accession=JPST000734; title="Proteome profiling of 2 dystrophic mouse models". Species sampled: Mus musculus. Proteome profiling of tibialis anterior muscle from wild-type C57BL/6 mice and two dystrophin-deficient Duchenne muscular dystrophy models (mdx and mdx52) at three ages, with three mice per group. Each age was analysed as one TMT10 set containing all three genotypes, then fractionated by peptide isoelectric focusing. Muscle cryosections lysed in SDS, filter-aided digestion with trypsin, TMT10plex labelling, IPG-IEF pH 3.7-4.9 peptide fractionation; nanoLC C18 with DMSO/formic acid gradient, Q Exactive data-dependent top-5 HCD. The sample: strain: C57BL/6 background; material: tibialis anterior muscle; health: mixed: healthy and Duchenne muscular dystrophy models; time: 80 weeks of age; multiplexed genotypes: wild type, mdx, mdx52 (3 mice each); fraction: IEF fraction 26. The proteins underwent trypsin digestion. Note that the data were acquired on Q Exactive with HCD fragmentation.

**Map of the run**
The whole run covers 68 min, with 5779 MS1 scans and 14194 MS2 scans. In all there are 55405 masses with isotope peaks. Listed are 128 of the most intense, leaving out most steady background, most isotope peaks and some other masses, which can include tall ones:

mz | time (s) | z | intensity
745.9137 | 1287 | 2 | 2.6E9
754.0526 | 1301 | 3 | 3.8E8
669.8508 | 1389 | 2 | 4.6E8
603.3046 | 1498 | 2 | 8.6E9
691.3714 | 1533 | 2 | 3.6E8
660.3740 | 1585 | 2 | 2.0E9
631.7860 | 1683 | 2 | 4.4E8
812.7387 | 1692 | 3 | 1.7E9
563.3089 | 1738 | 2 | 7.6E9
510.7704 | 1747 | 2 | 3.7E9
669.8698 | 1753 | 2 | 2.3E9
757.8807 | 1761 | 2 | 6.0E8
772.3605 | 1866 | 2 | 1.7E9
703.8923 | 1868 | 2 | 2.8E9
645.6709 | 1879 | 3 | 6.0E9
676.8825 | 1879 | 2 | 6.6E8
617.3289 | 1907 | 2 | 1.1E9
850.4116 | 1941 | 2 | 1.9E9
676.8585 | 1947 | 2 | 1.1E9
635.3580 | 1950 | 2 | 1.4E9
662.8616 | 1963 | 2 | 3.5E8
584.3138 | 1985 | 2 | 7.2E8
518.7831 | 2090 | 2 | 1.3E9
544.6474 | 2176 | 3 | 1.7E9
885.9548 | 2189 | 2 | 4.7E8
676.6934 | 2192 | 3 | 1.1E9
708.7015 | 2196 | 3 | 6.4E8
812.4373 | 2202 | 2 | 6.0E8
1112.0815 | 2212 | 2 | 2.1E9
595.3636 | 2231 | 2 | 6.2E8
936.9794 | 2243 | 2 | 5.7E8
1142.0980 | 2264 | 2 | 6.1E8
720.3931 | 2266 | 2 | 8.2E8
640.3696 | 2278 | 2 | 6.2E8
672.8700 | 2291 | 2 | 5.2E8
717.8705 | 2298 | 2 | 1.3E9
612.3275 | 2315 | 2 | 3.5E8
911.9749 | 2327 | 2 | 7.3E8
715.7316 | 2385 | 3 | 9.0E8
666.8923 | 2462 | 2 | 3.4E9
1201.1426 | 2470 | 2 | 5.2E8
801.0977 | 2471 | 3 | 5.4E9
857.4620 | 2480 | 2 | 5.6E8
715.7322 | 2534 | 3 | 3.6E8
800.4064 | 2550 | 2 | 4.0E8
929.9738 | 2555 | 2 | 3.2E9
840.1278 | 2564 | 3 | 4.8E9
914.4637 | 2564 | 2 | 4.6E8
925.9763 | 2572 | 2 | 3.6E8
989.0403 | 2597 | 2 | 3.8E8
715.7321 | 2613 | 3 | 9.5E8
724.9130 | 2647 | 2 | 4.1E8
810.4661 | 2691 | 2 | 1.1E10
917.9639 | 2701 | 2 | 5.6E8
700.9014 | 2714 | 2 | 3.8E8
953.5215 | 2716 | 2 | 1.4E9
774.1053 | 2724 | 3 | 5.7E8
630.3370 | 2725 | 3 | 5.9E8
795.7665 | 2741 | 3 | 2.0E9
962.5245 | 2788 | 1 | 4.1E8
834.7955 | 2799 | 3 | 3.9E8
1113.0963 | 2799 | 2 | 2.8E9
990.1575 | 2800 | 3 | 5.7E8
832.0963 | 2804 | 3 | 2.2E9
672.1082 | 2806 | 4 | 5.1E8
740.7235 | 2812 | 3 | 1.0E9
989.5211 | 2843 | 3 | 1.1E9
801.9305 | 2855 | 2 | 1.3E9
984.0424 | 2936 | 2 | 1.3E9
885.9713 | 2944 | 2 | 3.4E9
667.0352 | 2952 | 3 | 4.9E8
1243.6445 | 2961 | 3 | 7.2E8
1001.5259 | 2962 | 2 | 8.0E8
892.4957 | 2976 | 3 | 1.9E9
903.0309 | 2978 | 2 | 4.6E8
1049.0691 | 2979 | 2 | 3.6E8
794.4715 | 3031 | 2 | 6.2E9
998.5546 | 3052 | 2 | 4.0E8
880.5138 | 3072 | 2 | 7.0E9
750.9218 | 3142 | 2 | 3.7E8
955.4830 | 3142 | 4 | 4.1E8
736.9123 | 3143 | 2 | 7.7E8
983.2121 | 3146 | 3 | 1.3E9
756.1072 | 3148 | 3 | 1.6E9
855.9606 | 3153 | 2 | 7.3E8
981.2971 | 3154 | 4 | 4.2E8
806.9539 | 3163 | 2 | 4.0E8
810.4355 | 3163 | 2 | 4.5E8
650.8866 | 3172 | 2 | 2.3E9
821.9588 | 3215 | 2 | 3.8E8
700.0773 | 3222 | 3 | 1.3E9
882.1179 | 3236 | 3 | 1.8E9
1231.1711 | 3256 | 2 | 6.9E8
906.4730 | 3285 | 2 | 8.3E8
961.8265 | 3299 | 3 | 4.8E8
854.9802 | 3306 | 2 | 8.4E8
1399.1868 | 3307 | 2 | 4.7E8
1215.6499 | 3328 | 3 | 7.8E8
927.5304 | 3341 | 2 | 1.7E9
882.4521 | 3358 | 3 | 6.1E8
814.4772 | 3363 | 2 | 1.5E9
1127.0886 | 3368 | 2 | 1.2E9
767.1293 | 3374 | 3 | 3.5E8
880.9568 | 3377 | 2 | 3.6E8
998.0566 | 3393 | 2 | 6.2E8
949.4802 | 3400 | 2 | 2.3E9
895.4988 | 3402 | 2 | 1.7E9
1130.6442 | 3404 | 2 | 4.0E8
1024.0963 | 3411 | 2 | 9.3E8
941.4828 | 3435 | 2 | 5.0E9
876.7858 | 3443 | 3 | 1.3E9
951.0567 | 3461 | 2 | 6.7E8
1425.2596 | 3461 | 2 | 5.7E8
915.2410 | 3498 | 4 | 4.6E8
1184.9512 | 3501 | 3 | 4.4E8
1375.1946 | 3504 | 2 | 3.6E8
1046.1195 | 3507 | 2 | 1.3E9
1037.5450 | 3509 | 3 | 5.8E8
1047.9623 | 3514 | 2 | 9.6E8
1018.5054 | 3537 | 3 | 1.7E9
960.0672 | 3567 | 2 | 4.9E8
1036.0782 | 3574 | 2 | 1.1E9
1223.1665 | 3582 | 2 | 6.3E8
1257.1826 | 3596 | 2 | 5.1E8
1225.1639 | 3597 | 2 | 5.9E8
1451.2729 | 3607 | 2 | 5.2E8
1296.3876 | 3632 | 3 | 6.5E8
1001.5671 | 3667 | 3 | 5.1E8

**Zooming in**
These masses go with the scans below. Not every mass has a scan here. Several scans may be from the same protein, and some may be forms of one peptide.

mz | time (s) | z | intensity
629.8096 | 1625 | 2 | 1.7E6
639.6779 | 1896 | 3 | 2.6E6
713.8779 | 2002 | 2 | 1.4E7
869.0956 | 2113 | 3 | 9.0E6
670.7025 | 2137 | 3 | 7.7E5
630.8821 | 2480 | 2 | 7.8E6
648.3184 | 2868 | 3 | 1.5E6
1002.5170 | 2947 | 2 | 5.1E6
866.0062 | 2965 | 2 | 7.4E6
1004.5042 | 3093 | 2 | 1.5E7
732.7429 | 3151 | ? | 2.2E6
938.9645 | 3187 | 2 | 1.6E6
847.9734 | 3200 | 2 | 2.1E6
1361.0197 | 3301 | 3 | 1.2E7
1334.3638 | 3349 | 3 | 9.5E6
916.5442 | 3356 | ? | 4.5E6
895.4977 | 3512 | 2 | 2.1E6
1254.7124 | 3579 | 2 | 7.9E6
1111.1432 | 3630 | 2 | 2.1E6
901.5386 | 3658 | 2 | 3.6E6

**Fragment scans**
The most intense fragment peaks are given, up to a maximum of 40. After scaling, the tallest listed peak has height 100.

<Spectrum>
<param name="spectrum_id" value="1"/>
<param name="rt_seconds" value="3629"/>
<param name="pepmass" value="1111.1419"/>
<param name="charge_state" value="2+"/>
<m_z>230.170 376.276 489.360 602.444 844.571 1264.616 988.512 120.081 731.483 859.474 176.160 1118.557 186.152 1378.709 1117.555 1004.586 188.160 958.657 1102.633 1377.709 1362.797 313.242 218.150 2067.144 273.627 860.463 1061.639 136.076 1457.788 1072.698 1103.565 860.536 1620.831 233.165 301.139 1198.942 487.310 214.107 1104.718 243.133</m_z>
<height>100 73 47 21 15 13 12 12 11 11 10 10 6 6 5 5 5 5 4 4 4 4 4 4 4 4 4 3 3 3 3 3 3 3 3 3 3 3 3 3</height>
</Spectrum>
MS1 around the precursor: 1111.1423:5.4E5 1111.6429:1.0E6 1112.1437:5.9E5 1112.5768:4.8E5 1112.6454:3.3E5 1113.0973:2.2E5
Peak annotations: 376.276 -> y1 +K[+229.1629], 489.360 -> y2 +L, 602.444 -> y3 +I, 731.483 -> y4 +E, 844.571 -> y5 +L, 1104.718 -> y7 +FI, 1362.797 -> y9 +EE, 859.474 -> b5, 988.512 -> b6 +E, 1117.555 -> b7 +E, 1264.616 -> b8 +F, 1377.709 -> b9 +I, 1102.633 -> precursor-NH3(2+), 243.133 -> internal LE, 120.081 -> F immonium, 230.170 -> tag ion, 1378.709 -> b9 13C
Proposed peptide: [+229.1629]-LSSNK[+100.0160]EEFILEILK[+229.1629], probability 90%

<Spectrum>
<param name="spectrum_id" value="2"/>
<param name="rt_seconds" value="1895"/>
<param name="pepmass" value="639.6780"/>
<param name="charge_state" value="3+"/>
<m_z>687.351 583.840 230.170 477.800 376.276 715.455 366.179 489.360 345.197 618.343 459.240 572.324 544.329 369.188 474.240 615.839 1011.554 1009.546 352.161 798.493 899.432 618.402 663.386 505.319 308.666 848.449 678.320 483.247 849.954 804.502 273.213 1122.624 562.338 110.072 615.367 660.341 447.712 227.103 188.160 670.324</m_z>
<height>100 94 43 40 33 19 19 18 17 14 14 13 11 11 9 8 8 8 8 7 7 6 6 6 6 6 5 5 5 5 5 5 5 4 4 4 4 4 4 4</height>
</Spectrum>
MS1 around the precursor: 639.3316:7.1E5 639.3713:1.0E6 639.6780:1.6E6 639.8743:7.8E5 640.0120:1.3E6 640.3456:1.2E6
Peak annotations: 376.276 -> y1 +K[+229.1629], 489.360 -> y2 +I, 618.402 -> y3 +E, 715.455 -> y4 +P, 615.839 -> y8(2+), 345.197 -> b1 +[+229.1629]-N[+0.9840], 459.240 -> b2 +N, 572.324 -> b3 +L, 687.351 -> b4 +D, 899.432 -> b6 +PD, 798.493 -> y5-CH4SO, 583.840 -> y8-CH4SO(2+), 670.324 -> b4-NH3, 544.329 -> a3, 618.343 -> precursor-CH4SO(3+), 227.103 -> internal PE, 369.188 -> internal PDR, 230.170 -> tag ion
Proposed peptide: [+229.1629]-N[+0.9840]NLDPDRM[+15.9949]PEIK[+229.1629], probability 95%

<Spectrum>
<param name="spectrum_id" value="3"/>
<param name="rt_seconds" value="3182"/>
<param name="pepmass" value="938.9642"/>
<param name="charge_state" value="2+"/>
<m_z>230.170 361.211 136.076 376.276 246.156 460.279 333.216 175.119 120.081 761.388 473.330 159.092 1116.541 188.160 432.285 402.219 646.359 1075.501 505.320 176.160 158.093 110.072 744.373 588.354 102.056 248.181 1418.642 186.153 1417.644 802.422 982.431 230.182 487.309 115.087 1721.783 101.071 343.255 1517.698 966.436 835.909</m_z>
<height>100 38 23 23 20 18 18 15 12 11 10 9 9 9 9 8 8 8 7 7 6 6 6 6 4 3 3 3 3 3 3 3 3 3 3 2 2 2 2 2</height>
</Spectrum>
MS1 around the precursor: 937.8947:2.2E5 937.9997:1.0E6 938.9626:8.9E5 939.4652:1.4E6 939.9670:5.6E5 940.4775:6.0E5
Peak annotations: 175.119 -> y1 +R, 246.156 -> y2 +A, 802.422 -> y6, 1116.541 -> y9 +NAE, 1417.644 -> y11 +WD, 361.211 -> b1 +[+229.1629]-M, 460.279 -> b2 +V, 646.359 -> b3 +W, 761.388 -> b4 +D, 1075.501 -> b7 +NAE, 158.093 -> y1-NH3, 333.216 -> a1, 432.285 -> a2, 101.071 -> Q immonium, 102.056 -> E immonium, 159.092 -> W immonium, 230.170 -> tag ion, 1418.642 -> y11 13C
Proposed peptide: [+229.1629]-MVWDNAEIQWEAR, probability 99%

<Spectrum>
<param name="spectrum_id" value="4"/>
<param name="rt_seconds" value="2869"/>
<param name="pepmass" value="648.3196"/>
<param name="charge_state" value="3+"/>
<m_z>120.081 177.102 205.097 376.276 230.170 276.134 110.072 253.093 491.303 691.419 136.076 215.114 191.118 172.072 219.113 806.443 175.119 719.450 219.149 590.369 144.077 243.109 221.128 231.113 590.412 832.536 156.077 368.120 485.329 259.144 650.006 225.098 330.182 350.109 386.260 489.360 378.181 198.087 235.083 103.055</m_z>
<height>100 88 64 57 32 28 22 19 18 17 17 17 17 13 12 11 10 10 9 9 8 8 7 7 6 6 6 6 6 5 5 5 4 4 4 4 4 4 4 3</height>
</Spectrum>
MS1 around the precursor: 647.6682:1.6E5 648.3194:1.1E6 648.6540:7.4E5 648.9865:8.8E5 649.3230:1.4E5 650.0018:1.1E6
Peak annotations: 376.276 -> y1 +K[+229.1629], 491.303 -> y2 +D, 590.369 -> y3 +V, 691.419 -> y4 +T, 806.443 -> y5 +D, 205.097 -> b2 +GF, 276.134 -> b3 +A, 177.102 -> a2, 191.118 -> internal FA-CO, 219.113 -> internal FA, 225.098 -> internal DH-CO, 253.093 -> internal DH, 368.120 -> internal DDH, 110.072 -> H immonium, 120.081 -> F immonium, 230.170 -> tag ion
Proposed peptide: GFAFVTFDDHDTVDK[+229.1629], probability 99%

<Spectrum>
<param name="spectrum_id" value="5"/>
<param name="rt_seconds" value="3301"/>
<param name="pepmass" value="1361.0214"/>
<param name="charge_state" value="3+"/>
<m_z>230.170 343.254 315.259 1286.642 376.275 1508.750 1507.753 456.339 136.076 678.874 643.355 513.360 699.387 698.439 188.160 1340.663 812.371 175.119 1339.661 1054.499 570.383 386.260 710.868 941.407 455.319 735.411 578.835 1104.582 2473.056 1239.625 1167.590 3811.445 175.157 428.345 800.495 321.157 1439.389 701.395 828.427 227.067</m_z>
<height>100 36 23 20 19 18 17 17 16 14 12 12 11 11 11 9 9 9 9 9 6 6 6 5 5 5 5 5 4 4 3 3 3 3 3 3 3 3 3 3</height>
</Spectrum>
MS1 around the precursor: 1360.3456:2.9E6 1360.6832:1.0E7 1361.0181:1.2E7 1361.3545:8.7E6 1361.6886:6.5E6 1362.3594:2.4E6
Peak annotations: 175.119 -> y1 +R, 812.371 -> y6, 941.407 -> y7 +E, 1054.499 -> y8 +I, 1167.590 -> y9 +I, 1339.661 -> y11 +TA, 1286.642 -> y19(2+), 343.254 -> b1 +[+229.1629]-L, 456.339 -> b2 +L, 513.360 -> b3 +G, 570.383 -> b4 +G, 698.439 -> b5 +Q, 1507.753 -> b13, 321.157 -> y2-NH3, 315.259 -> a1, 428.345 -> a2, 455.319 -> internal PK[+229.1629], 699.387 -> internal DPK[+229.1629]E, 828.427 -> internal PK[+229.1629]EDE, 136.076 -> Y immonium, 230.170 -> tag ion, 1340.663 -> y11 13C, 1508.750 -> b13 13C
Proposed peptide: [+229.1629]-LLGGQTSYQSAGDPK[+229.1629]EDELYETAIIETNC[+57.0215]VYR via the M+2 peak, probability 90%

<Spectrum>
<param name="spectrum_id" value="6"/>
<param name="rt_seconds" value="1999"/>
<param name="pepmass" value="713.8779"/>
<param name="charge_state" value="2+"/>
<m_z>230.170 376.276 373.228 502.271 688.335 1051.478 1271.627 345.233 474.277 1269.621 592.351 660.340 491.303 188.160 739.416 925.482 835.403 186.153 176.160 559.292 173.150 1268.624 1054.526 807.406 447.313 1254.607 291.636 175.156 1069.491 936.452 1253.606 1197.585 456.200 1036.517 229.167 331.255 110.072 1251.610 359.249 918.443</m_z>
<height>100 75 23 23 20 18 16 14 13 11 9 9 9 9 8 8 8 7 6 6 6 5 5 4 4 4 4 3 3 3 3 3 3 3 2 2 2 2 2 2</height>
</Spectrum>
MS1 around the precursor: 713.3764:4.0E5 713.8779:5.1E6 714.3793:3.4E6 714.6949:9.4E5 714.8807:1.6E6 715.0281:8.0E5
Peak annotations: 376.276 -> y1 +K[+229.1629], 491.303 -> y2 +D, 592.351 -> y3 +T, 739.416 -> y4 +F, 925.482 -> y6 +GE, 1054.526 -> y7 +E, 373.228 -> b1 +[+229.1629]-E[+14.0157], 502.271 -> b2 +E, 559.292 -> b3 +G, 688.335 -> b4 +E, 835.403 -> b5 +F, 936.452 -> b6 +T, 1051.478 -> b7 +D, 359.249 -> y1-NH3, 1036.517 -> y7-H2O, 918.443 -> b6-H2O, 345.233 -> a1, 474.277 -> a2, 660.340 -> a4, 807.406 -> a5, 230.170 -> tag ion
Proposed peptide: [+229.1629]-E[+14.0157]EGEFTDK[+229.1629], probability 90%

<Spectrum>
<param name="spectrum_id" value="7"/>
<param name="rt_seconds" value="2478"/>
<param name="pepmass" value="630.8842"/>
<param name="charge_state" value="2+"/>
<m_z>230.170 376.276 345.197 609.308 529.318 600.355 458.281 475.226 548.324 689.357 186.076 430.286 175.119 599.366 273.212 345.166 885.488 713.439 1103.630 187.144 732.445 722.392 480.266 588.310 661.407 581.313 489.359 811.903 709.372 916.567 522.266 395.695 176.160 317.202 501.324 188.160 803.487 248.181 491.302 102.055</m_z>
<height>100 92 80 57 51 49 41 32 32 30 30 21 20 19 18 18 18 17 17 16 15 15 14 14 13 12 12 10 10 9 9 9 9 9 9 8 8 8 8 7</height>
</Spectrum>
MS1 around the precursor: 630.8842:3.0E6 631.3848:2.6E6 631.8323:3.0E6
Peak annotations: 376.276 -> y1 +K[+229.1629], 491.302 -> y2 +D, 548.324 -> y3 +G, 661.407 -> y4 +L, 732.445 -> y5 +A, 803.487 -> y6 +A, 916.567 -> y7 +L, 345.197 -> b1 +[+229.1629]-D, 458.281 -> b2 +L, 529.318 -> b3 +A, 600.355 -> b4 +A, 713.439 -> b5 +L, 885.488 -> b7 +GD, 317.202 -> a1, 430.286 -> a2, 501.324 -> a3, 230.170 -> tag ion
Proposed peptide: [+229.1629]-DLAALGDK[+229.1629], probability 99%

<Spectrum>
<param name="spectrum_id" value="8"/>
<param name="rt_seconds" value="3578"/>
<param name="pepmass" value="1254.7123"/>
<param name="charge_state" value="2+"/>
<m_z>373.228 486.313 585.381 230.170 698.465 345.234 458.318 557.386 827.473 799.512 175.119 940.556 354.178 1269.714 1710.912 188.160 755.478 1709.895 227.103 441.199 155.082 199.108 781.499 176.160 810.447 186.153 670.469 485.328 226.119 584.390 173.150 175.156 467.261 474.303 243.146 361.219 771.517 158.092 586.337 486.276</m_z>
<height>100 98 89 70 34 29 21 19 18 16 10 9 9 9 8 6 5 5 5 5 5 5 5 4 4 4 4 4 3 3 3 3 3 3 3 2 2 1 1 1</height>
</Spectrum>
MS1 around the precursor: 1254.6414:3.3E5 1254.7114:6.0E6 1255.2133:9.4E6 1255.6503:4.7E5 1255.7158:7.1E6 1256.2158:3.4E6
Peak annotations: 175.119 -> y1 +R, 361.219 -> y3 +SV, 474.303 -> y4 +I, 827.473 -> y8, 940.556 -> y9 +I, 1269.714 -> y12 +LSE, 1709.895 -> y16, 373.228 -> b1 +[+229.1629]-E[+14.0157], 486.313 -> b2 +L, 585.381 -> b3 +V, 698.465 -> b4 +I, 799.512 -> b5 +T, 158.092 -> y1-NH3, 810.447 -> y8-NH3, 781.499 -> b5-H2O, 345.234 -> a1, 458.318 -> a2, 557.386 -> a3, 670.469 -> a4, 771.517 -> a5, 155.082 -> internal PG, 199.108 -> internal TP, 226.119 -> internal PGA, 227.103 -> internal PE, 354.178 -> internal PGAQ, 441.199 -> internal PEVD, 467.261 -> internal PGAQI, 230.170 -> tag ion, 1710.912 -> y16 13C
Proposed peptide: [+229.1629]-E[+14.0157]LVITPEVDLSEIPGAQISVR, probability 90%

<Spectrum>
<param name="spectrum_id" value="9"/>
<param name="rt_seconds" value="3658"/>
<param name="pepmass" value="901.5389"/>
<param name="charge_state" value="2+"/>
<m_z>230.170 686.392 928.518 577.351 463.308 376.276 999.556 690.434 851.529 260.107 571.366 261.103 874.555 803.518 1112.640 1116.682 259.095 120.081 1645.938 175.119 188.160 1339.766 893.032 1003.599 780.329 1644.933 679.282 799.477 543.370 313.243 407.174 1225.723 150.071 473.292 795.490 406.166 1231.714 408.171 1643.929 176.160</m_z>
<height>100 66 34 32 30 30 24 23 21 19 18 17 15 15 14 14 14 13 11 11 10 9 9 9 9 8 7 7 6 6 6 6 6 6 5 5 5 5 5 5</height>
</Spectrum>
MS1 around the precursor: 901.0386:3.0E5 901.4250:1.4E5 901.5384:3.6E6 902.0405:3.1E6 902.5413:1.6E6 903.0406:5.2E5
Peak annotations: 376.276 -> y1 +K[+229.1629], 463.308 -> y2 +S, 577.351 -> y3 +N, 690.434 -> y4 +L, 803.518 -> y5 +L, 874.555 -> y6 +A, 1003.599 -> y7 +E, 1116.682 -> y8 +L, 1231.714 -> y9 +D, 571.366 -> b2 +[+229.1629]-LK[+100.0160], 686.392 -> b3 +D, 799.477 -> b4 +L, 928.518 -> b5 +E, 999.556 -> b6 +A, 1112.640 -> b7 +L, 1225.723 -> b8 +L, 1339.766 -> b9 +N, 543.370 -> a2, 893.032 -> precursor-NH3(2+), 230.170 -> tag ion
Proposed peptide: [+229.1629]-LK[+100.0160]DLEALLNSK[+229.1629], probability 90%

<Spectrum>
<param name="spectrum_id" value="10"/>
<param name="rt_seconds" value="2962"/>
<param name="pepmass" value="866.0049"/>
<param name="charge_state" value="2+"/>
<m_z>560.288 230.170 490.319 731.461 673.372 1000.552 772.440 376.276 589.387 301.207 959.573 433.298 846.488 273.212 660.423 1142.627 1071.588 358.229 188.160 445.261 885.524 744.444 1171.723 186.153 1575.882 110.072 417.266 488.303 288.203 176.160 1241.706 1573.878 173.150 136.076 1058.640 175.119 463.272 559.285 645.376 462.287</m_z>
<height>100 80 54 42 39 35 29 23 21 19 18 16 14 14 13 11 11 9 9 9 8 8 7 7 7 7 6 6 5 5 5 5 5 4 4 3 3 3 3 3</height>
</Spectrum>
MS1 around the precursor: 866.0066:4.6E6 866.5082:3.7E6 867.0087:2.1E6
Peak annotations: 376.276 -> y1 +K[+229.1629], 433.298 -> y2 +G, 490.319 -> y3 +G, 589.387 -> y4 +V, 660.423 -> y5 +A, 731.461 -> y6 +A, 846.488 -> y7 +D, 959.573 -> y8 +L, 1058.640 -> y9 +V, 1171.723 -> y10 +L, 301.207 -> b1 +[+229.1629]-A, 358.229 -> b2 +G, 445.261 -> b3 +S, 560.288 -> b4 +D, 673.372 -> b5 +L, 772.440 -> b6 +V, 885.524 -> b7 +L, 1000.552 -> b8 +D, 1071.588 -> b9 +A, 1142.627 -> b10 +A, 273.212 -> a1, 417.266 -> a3, 645.376 -> a5, 744.444 -> a6, 230.170 -> tag ion
Proposed peptide: [+229.1629]-AGSDLVLDAAVGGK[+229.1629], probability 99%

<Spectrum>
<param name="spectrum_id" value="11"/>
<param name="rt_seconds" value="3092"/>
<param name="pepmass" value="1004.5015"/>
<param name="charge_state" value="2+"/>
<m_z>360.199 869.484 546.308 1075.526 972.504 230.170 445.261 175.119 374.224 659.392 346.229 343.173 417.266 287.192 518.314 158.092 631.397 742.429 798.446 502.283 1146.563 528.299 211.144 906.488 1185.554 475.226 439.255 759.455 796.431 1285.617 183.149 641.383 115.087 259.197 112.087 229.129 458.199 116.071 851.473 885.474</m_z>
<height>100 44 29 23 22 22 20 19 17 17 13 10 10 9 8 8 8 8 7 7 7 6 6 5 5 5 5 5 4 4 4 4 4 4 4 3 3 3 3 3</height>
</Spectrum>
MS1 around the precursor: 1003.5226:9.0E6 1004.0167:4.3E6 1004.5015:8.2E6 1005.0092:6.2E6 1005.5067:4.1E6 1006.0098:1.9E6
Peak annotations: 175.119 -> y1 +R, 360.199 -> y4 +GGA, 475.226 -> y5 +D, 798.446 -> y8 +PLL, 869.484 -> y9 +A, 287.192 -> b1 +[+229.1629]-G, 374.224 -> b2 +S, 445.261 -> b3 +A, 546.308 -> b4 +T, 659.392 -> b5 +L, 158.092 -> y1-NH3, 229.129 -> y2-NH3, 343.173 -> y4-NH3, 458.199 -> y5-NH3, 851.473 -> y9-H2O, 1185.554 -> y11-NH3, 1285.617 -> y12-CH4SO, 528.299 -> b4-H2O, 641.383 -> b5-H2O, 742.429 -> b6-CH4SO, 1075.526 -> b8-CH4SO, 1146.563 -> b9-CH4SO, 259.197 -> a1, 346.229 -> a2, 417.266 -> a3, 518.314 -> a4, 631.397 -> a5, 972.504 -> precursor-CH4SO(2+), 183.149 -> internal PL-CO, 211.144 -> internal PL, 439.255 -> internal PLLD, 112.087 -> R-NH3 immonium, 230.170 -> tag ion
Proposed peptide: [+229.1629]-GSATLM[+15.9949]W[+31.9898]DAPLLDGGAR, probability 90%

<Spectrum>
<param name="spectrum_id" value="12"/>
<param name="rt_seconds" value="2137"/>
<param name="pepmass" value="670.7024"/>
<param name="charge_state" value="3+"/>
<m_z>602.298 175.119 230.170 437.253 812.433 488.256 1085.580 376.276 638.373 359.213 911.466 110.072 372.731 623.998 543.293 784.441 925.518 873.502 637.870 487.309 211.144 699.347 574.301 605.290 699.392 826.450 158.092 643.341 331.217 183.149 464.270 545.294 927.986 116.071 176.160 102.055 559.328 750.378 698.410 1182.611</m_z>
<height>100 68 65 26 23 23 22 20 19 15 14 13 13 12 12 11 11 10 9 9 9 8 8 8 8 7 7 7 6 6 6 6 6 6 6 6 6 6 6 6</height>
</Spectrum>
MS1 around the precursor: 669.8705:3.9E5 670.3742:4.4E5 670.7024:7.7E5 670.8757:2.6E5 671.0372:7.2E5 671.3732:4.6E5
Peak annotations: 175.119 -> y1 +R, 372.731 -> y4(2+) +K[+229.1629]PD, 873.502 -> y5 +E, 437.253 -> y5(2+), 1085.580 -> y7 +PD, 543.293 -> y7(2+), 826.450 -> y12(2+), 359.213 -> b1 +[+229.1629]-E, 488.256 -> b2 +E, 602.298 -> b3 +N, 699.347 -> b4 +P, 812.433 -> b5 +L, 925.518 -> b6 +L, 158.092 -> y1-NH3, 331.217 -> a1, 574.301 -> a3, 784.441 -> a5, 183.149 -> internal PL-CO, 211.144 -> internal PL, 487.309 -> internal EK[+229.1629], 699.392 -> internal PDEK[+229.1629], 911.466 -> internal PDEK[+229.1629]PD, 102.055 -> E immonium, 230.170 -> tag ion
Proposed peptide: [+229.1629]-EENPLLPDEK[+229.1629]PDR, probability 99%

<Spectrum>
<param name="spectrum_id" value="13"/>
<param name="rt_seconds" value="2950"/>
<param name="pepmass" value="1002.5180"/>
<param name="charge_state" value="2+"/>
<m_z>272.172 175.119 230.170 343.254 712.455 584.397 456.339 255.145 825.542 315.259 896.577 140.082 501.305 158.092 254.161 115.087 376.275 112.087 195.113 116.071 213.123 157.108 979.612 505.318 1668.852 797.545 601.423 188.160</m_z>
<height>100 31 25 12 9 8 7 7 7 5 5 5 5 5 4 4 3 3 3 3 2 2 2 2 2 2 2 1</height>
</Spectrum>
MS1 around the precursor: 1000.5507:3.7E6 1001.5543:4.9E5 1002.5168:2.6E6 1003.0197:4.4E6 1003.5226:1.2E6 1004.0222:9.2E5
Peak annotations: 175.119 -> y1 +R, 272.172 -> y2 +P, 343.254 -> b1 +[+229.1629]-L, 456.339 -> b2 +L, 584.397 -> b3 +Q, 712.455 -> b4 +Q, 825.542 -> b5 +L, 896.577 -> b6 +A, 157.108 -> y1-H2O, 158.092 -> y1-NH3, 254.161 -> y2-H2O, 255.145 -> y2-NH3, 979.612 -> b7-CH4SO, 315.259 -> a1, 797.545 -> a5, 112.087 -> R-NH3 immonium, 230.170 -> tag ion
Proposed peptide: [+229.1629]-LLQQLAM[+15.9949]TGTEEGDPR, probability 99%

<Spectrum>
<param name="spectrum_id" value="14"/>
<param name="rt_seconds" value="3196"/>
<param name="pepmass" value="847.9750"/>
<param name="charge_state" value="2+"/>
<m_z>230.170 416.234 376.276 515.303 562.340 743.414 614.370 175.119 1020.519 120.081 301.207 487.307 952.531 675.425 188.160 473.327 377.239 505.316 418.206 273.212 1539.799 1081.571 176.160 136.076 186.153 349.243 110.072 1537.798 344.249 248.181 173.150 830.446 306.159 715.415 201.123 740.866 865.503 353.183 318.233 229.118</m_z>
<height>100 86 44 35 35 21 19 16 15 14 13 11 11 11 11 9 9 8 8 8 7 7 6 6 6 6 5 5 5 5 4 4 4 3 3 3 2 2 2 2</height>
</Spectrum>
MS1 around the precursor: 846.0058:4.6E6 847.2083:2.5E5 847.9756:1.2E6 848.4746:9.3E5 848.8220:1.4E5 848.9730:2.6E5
Peak annotations: 376.276 -> y1 +K[+229.1629], 505.316 -> y2 +E, 562.340 -> y3 +G, 675.425 -> y4 +I, 865.503 -> y5 +W[+3.9949], 952.531 -> y6 +S, 1081.571 -> y7 +E, 301.207 -> b1 +[+229.1629]-A, 416.234 -> b2 +D, 515.303 -> b3 +V, 614.370 -> b4 +V, 743.414 -> b5 +E, 830.446 -> b6 +S, 1020.519 -> b7 +W[+3.9949], 273.212 -> a1, 487.307 -> a3, 715.415 -> a5, 201.123 -> internal VE-CO, 229.118 -> internal VE, 230.170 -> tag ion
Proposed peptide: [+229.1629]-ADVVESW[+3.9949]IGEK[+229.1629], probability 90%

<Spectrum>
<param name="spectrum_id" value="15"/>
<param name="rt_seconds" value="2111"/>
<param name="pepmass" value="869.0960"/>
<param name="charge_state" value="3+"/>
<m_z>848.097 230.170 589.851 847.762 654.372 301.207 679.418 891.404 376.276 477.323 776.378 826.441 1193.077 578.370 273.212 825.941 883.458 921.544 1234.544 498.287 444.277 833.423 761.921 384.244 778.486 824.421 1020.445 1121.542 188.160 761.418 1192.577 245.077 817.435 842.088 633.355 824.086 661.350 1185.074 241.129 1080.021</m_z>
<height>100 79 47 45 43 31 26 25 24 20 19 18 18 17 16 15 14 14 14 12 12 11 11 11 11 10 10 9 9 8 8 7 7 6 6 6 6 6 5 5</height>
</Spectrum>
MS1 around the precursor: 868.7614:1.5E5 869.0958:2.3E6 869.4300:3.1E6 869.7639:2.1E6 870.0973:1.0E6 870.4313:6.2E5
Peak annotations: 376.276 -> y1 +K[+229.1629], 477.323 -> y2 +T, 578.370 -> y3 +T, 679.418 -> y4 +T, 778.486 -> y5 +V, 921.544 -> y6 +E[+14.0157], 589.851 -> y8(2+) +TR, 654.372 -> y9(2+) +E, 761.418 -> y11(2+) +VD, 825.941 -> y12(2+) +E, 883.458 -> y13(2+) +D, 301.207 -> b1 +[+229.1629]-A, 817.435 -> y12-NH3(2+), 384.244 -> b2-CH4SO, 498.287 -> b3-CH4SO, 661.350 -> b4-CH4SO, 776.378 -> b5-CH4SO, 891.404 -> b6-CH4SO, 1020.445 -> b7-CH4SO, 1234.544 -> b9-CH4SO, 273.212 -> a1, 847.762 -> precursor-CH4SO(3+), 230.170 -> tag ion, 761.921 -> y11(2+) 13C, 826.441 -> y12(2+) 13C, 848.097 -> precursor-CH4SO(3+) 13C
Proposed peptide: [+229.1629]-AM[+15.9949]NYDDEVDETRE[+14.0157]VTTTK[+229.1629], probability 80%; [+229.1629]-AM[+15.9949]NYDDEVDE[+14.0157]TREVTTTK[+229.1629], probability 10%
Localization is not certain.

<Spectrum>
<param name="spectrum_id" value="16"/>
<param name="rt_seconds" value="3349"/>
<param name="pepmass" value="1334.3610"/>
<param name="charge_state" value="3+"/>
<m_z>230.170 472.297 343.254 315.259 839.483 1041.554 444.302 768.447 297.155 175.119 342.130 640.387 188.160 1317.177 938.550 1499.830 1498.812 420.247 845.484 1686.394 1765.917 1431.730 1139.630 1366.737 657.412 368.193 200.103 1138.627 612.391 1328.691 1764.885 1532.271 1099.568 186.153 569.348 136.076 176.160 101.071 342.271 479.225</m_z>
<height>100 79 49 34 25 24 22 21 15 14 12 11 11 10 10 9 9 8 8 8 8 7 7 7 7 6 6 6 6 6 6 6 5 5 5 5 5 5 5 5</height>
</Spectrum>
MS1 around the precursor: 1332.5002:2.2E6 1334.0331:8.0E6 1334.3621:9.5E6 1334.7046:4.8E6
Peak annotations: 175.119 -> y1 +R, 845.484 -> y7, 1099.568 -> y18(2+), 1431.730 -> y24(2+), 1764.885 -> y31(2+), 343.254 -> b1 +[+229.1629]-I, 472.297 -> b2 +E, 569.348 -> b3 +P, 640.387 -> b4 +A, 768.447 -> b5 +Q, 839.483 -> b6 +A, 938.550 -> b7 +V, 1138.627 -> b9 +AE, 1366.737 -> b11 +VE, 315.259 -> a1, 444.302 -> a2, 612.391 -> a4, 200.103 -> internal AQ, 297.155 -> internal PAQ, 342.130 -> internal PED, 368.193 -> internal PAQA, 101.071 -> Q immonium, 136.076 -> Y immonium, 230.170 -> tag ion, 1139.630 -> b9 13C
Proposed peptide: [+229.1629]-IEPAQAVAEVEPLPEDYYTRPVN[+0.9840]LTEVTTLQQR via the M+1 peak, probability 85%

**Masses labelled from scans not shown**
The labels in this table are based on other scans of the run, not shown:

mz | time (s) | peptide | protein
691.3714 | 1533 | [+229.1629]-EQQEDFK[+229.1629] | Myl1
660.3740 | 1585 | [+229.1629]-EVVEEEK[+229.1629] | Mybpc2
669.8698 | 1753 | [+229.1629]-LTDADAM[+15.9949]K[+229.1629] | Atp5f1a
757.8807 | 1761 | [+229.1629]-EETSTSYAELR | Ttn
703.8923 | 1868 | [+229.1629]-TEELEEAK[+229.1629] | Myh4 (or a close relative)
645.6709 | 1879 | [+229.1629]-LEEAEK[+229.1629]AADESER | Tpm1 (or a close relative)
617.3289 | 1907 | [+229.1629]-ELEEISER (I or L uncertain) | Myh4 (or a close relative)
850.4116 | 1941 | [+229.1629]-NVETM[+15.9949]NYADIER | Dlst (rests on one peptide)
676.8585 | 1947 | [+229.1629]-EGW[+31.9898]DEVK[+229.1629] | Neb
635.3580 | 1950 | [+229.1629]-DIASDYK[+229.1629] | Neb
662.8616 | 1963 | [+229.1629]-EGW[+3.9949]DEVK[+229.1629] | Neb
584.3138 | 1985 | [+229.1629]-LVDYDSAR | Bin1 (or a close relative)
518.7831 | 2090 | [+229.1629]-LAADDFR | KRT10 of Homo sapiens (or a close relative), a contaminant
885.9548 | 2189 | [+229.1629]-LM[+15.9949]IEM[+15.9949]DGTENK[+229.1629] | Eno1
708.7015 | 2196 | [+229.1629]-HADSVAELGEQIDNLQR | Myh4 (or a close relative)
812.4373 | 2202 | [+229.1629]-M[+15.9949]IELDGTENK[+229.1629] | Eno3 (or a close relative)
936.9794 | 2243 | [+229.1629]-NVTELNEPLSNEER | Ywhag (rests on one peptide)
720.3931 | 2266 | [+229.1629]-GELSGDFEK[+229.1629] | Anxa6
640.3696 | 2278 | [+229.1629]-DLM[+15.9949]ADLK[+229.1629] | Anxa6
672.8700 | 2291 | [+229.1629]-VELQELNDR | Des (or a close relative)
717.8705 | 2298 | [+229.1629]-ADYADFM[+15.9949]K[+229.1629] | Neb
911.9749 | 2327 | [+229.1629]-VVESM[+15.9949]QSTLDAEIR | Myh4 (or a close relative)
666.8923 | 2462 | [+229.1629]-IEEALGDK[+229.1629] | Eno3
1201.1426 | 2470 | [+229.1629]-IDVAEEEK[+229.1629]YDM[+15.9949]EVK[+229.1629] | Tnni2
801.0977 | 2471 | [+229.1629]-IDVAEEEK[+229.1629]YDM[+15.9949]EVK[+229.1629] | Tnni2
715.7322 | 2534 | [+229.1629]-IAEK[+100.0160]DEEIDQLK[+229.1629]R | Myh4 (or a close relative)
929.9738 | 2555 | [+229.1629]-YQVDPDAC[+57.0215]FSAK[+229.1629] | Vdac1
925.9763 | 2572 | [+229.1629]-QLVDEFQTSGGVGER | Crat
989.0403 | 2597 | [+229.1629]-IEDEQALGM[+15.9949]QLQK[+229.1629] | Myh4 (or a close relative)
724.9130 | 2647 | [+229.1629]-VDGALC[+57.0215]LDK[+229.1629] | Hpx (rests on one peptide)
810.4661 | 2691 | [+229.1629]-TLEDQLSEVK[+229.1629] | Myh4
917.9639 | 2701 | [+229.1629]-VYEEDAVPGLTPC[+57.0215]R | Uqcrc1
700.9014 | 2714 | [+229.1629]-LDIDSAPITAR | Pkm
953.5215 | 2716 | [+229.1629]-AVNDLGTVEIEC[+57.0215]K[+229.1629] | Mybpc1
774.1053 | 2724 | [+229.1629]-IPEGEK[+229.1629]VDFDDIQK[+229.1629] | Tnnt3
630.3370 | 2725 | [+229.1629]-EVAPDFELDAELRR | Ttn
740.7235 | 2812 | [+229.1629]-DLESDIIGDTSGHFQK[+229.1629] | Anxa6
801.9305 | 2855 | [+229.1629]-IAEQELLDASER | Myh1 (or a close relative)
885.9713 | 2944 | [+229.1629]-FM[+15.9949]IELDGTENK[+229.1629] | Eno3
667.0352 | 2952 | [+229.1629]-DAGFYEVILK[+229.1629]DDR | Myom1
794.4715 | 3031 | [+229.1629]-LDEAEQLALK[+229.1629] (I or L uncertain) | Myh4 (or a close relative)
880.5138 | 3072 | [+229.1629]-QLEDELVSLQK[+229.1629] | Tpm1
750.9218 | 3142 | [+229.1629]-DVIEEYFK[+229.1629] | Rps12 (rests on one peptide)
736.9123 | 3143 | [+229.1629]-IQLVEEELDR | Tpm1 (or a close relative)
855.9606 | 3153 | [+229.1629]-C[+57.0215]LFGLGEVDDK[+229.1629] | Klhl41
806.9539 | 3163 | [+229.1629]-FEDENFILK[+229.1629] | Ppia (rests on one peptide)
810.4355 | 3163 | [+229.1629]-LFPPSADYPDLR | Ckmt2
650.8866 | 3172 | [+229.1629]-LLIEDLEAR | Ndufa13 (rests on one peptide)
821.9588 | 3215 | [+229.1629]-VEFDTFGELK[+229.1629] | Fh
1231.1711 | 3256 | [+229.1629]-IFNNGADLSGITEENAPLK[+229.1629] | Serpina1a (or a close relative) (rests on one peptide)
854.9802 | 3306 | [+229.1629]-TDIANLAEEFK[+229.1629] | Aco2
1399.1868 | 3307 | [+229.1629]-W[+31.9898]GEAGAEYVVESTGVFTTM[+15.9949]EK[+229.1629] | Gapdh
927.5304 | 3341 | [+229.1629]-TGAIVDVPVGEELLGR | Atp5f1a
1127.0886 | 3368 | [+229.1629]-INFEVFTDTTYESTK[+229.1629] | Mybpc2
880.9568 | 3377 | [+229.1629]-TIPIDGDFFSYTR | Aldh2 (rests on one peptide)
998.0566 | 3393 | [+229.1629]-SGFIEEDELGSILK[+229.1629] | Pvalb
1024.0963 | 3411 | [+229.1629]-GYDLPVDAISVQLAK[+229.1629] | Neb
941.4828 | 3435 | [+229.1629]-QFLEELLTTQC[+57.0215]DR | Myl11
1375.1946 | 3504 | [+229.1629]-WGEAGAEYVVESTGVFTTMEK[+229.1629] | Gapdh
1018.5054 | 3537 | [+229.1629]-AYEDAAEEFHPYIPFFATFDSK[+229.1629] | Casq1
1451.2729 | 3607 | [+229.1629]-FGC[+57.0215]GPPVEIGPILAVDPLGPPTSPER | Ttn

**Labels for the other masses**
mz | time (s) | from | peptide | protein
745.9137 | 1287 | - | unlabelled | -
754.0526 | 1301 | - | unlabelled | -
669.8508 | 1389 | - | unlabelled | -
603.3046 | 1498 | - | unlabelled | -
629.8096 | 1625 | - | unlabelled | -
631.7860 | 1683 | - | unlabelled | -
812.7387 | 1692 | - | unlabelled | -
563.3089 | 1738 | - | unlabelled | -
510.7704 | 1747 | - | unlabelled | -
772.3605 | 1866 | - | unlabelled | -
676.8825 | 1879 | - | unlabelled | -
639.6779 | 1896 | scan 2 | [+229.1629]-N[+0.9840]NLDPDRM[+15.9949]PEIK[+229.1629] | Art3
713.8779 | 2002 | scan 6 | [+229.1629]-E[+14.0157]EGEFTDK[+229.1629] | Ttn
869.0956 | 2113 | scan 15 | [+229.1629]-AM[+15.9949]NYDDEVDETRE[+14.0157]VTTTK[+229.1629] (site uncertain) | Ttn
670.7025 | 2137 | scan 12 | [+229.1629]-EENPLLPDEK[+229.1629]PDR | Art3
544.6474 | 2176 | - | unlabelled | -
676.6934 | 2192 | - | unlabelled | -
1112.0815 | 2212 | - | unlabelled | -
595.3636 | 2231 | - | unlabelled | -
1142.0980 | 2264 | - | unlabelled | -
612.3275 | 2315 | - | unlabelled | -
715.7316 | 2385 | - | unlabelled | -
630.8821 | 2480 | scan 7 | [+229.1629]-DLAALGDK[+229.1629] | Sptan1
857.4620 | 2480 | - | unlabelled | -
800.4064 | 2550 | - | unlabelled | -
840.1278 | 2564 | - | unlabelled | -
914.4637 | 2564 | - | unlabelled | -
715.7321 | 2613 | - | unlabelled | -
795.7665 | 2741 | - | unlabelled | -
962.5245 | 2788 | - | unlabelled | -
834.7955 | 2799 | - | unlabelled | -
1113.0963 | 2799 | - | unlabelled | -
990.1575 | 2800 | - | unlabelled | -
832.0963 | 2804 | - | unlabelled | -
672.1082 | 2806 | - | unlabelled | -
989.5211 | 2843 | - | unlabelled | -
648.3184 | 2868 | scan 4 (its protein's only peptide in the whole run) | GFAFVTFDDHDTVDK[+229.1629] | Hnrnpa3 (rests on one peptide)
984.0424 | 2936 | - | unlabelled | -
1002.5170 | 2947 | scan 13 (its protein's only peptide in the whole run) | [+229.1629]-LLQQLAM[+15.9949]TGTEEGDPR | Gapvd1 (rests on one peptide)
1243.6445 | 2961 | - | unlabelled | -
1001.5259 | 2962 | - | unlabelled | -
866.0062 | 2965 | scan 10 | [+229.1629]-AGSDLVLDAAVGGK[+229.1629] | Ttn
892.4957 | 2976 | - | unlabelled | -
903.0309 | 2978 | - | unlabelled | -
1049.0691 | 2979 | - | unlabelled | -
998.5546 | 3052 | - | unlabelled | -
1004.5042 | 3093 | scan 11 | [+229.1629]-GSATLM[+15.9949]W[+31.9898]DAPLLDGGAR | Ttn
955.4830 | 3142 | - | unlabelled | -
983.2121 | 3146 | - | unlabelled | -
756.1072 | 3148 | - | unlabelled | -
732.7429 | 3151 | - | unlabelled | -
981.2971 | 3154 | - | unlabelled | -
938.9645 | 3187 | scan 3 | [+229.1629]-MVWDNAEIQWEAR | Art3
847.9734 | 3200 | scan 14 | [+229.1629]-ADVVESW[+3.9949]IGEK[+229.1629] | Sptan1 (or a close relative)
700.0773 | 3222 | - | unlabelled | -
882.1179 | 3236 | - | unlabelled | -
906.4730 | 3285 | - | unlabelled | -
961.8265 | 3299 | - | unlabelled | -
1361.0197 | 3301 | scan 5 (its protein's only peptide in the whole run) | [+229.1629]-LLGGQTSYQSAGDPK[+229.1629]EDELYETAIIETNC[+57.0215]VYR via the M+2 peak | Svil (rests on one peptide)
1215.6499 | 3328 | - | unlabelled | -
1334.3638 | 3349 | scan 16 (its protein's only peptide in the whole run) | [+229.1629]-IEPAQAVAEVEPLPEDYYTRPVN[+0.9840]LTEVTTLQQR via the M+1 peak | Dctn4 (rests on one peptide)
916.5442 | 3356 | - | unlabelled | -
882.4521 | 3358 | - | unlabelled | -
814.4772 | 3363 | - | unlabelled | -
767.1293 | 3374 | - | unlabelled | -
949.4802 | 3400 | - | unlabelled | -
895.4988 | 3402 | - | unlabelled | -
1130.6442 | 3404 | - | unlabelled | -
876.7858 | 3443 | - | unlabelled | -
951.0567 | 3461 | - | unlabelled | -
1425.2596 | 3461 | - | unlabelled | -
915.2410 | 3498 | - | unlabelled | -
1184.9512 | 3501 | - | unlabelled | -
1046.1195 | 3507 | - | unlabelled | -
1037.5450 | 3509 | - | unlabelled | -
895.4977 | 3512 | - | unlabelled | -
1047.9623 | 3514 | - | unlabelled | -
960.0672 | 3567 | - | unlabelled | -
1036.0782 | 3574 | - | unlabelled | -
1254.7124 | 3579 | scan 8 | [+229.1629]-E[+14.0157]LVITPEVDLSEIPGAQISVR | Ttn
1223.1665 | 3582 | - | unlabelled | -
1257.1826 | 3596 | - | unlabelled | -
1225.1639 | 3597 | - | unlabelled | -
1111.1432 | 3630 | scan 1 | [+229.1629]-LSSNK[+100.0160]EEFILEILK[+229.1629] | Ttn
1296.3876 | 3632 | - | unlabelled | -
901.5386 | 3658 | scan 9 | [+229.1629]-LK[+100.0160]DLEALLNSK[+229.1629] | Lmna
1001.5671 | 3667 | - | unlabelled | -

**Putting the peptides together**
- Scans 1, 6, 8, 10, 11 and 15: 6 peptides of Titin (Ttn, A2ASS6). These scans cover residues 25850-25857, 29345-29365, 30252-30268, 30850-30863, 33010-33027 and 34689-34702 of its 35213 residues.
- Scans 2, 3 and 12: 3 peptides of Ecto-ADP-ribosyltransferase 3 (Art3, Q8R2G4). These scans cover residues 68-80, 294-305 and 310-322 of its 371 residues.
- Scans 7 and 14: 2 peptides of Spectrin alpha chain, non-erythrocytic 1 (Sptan1, P16546). These scans cover residues 1281-1288 and 1985-1995 of its 2472 residues. 1 of the peptides could also come from a close relative.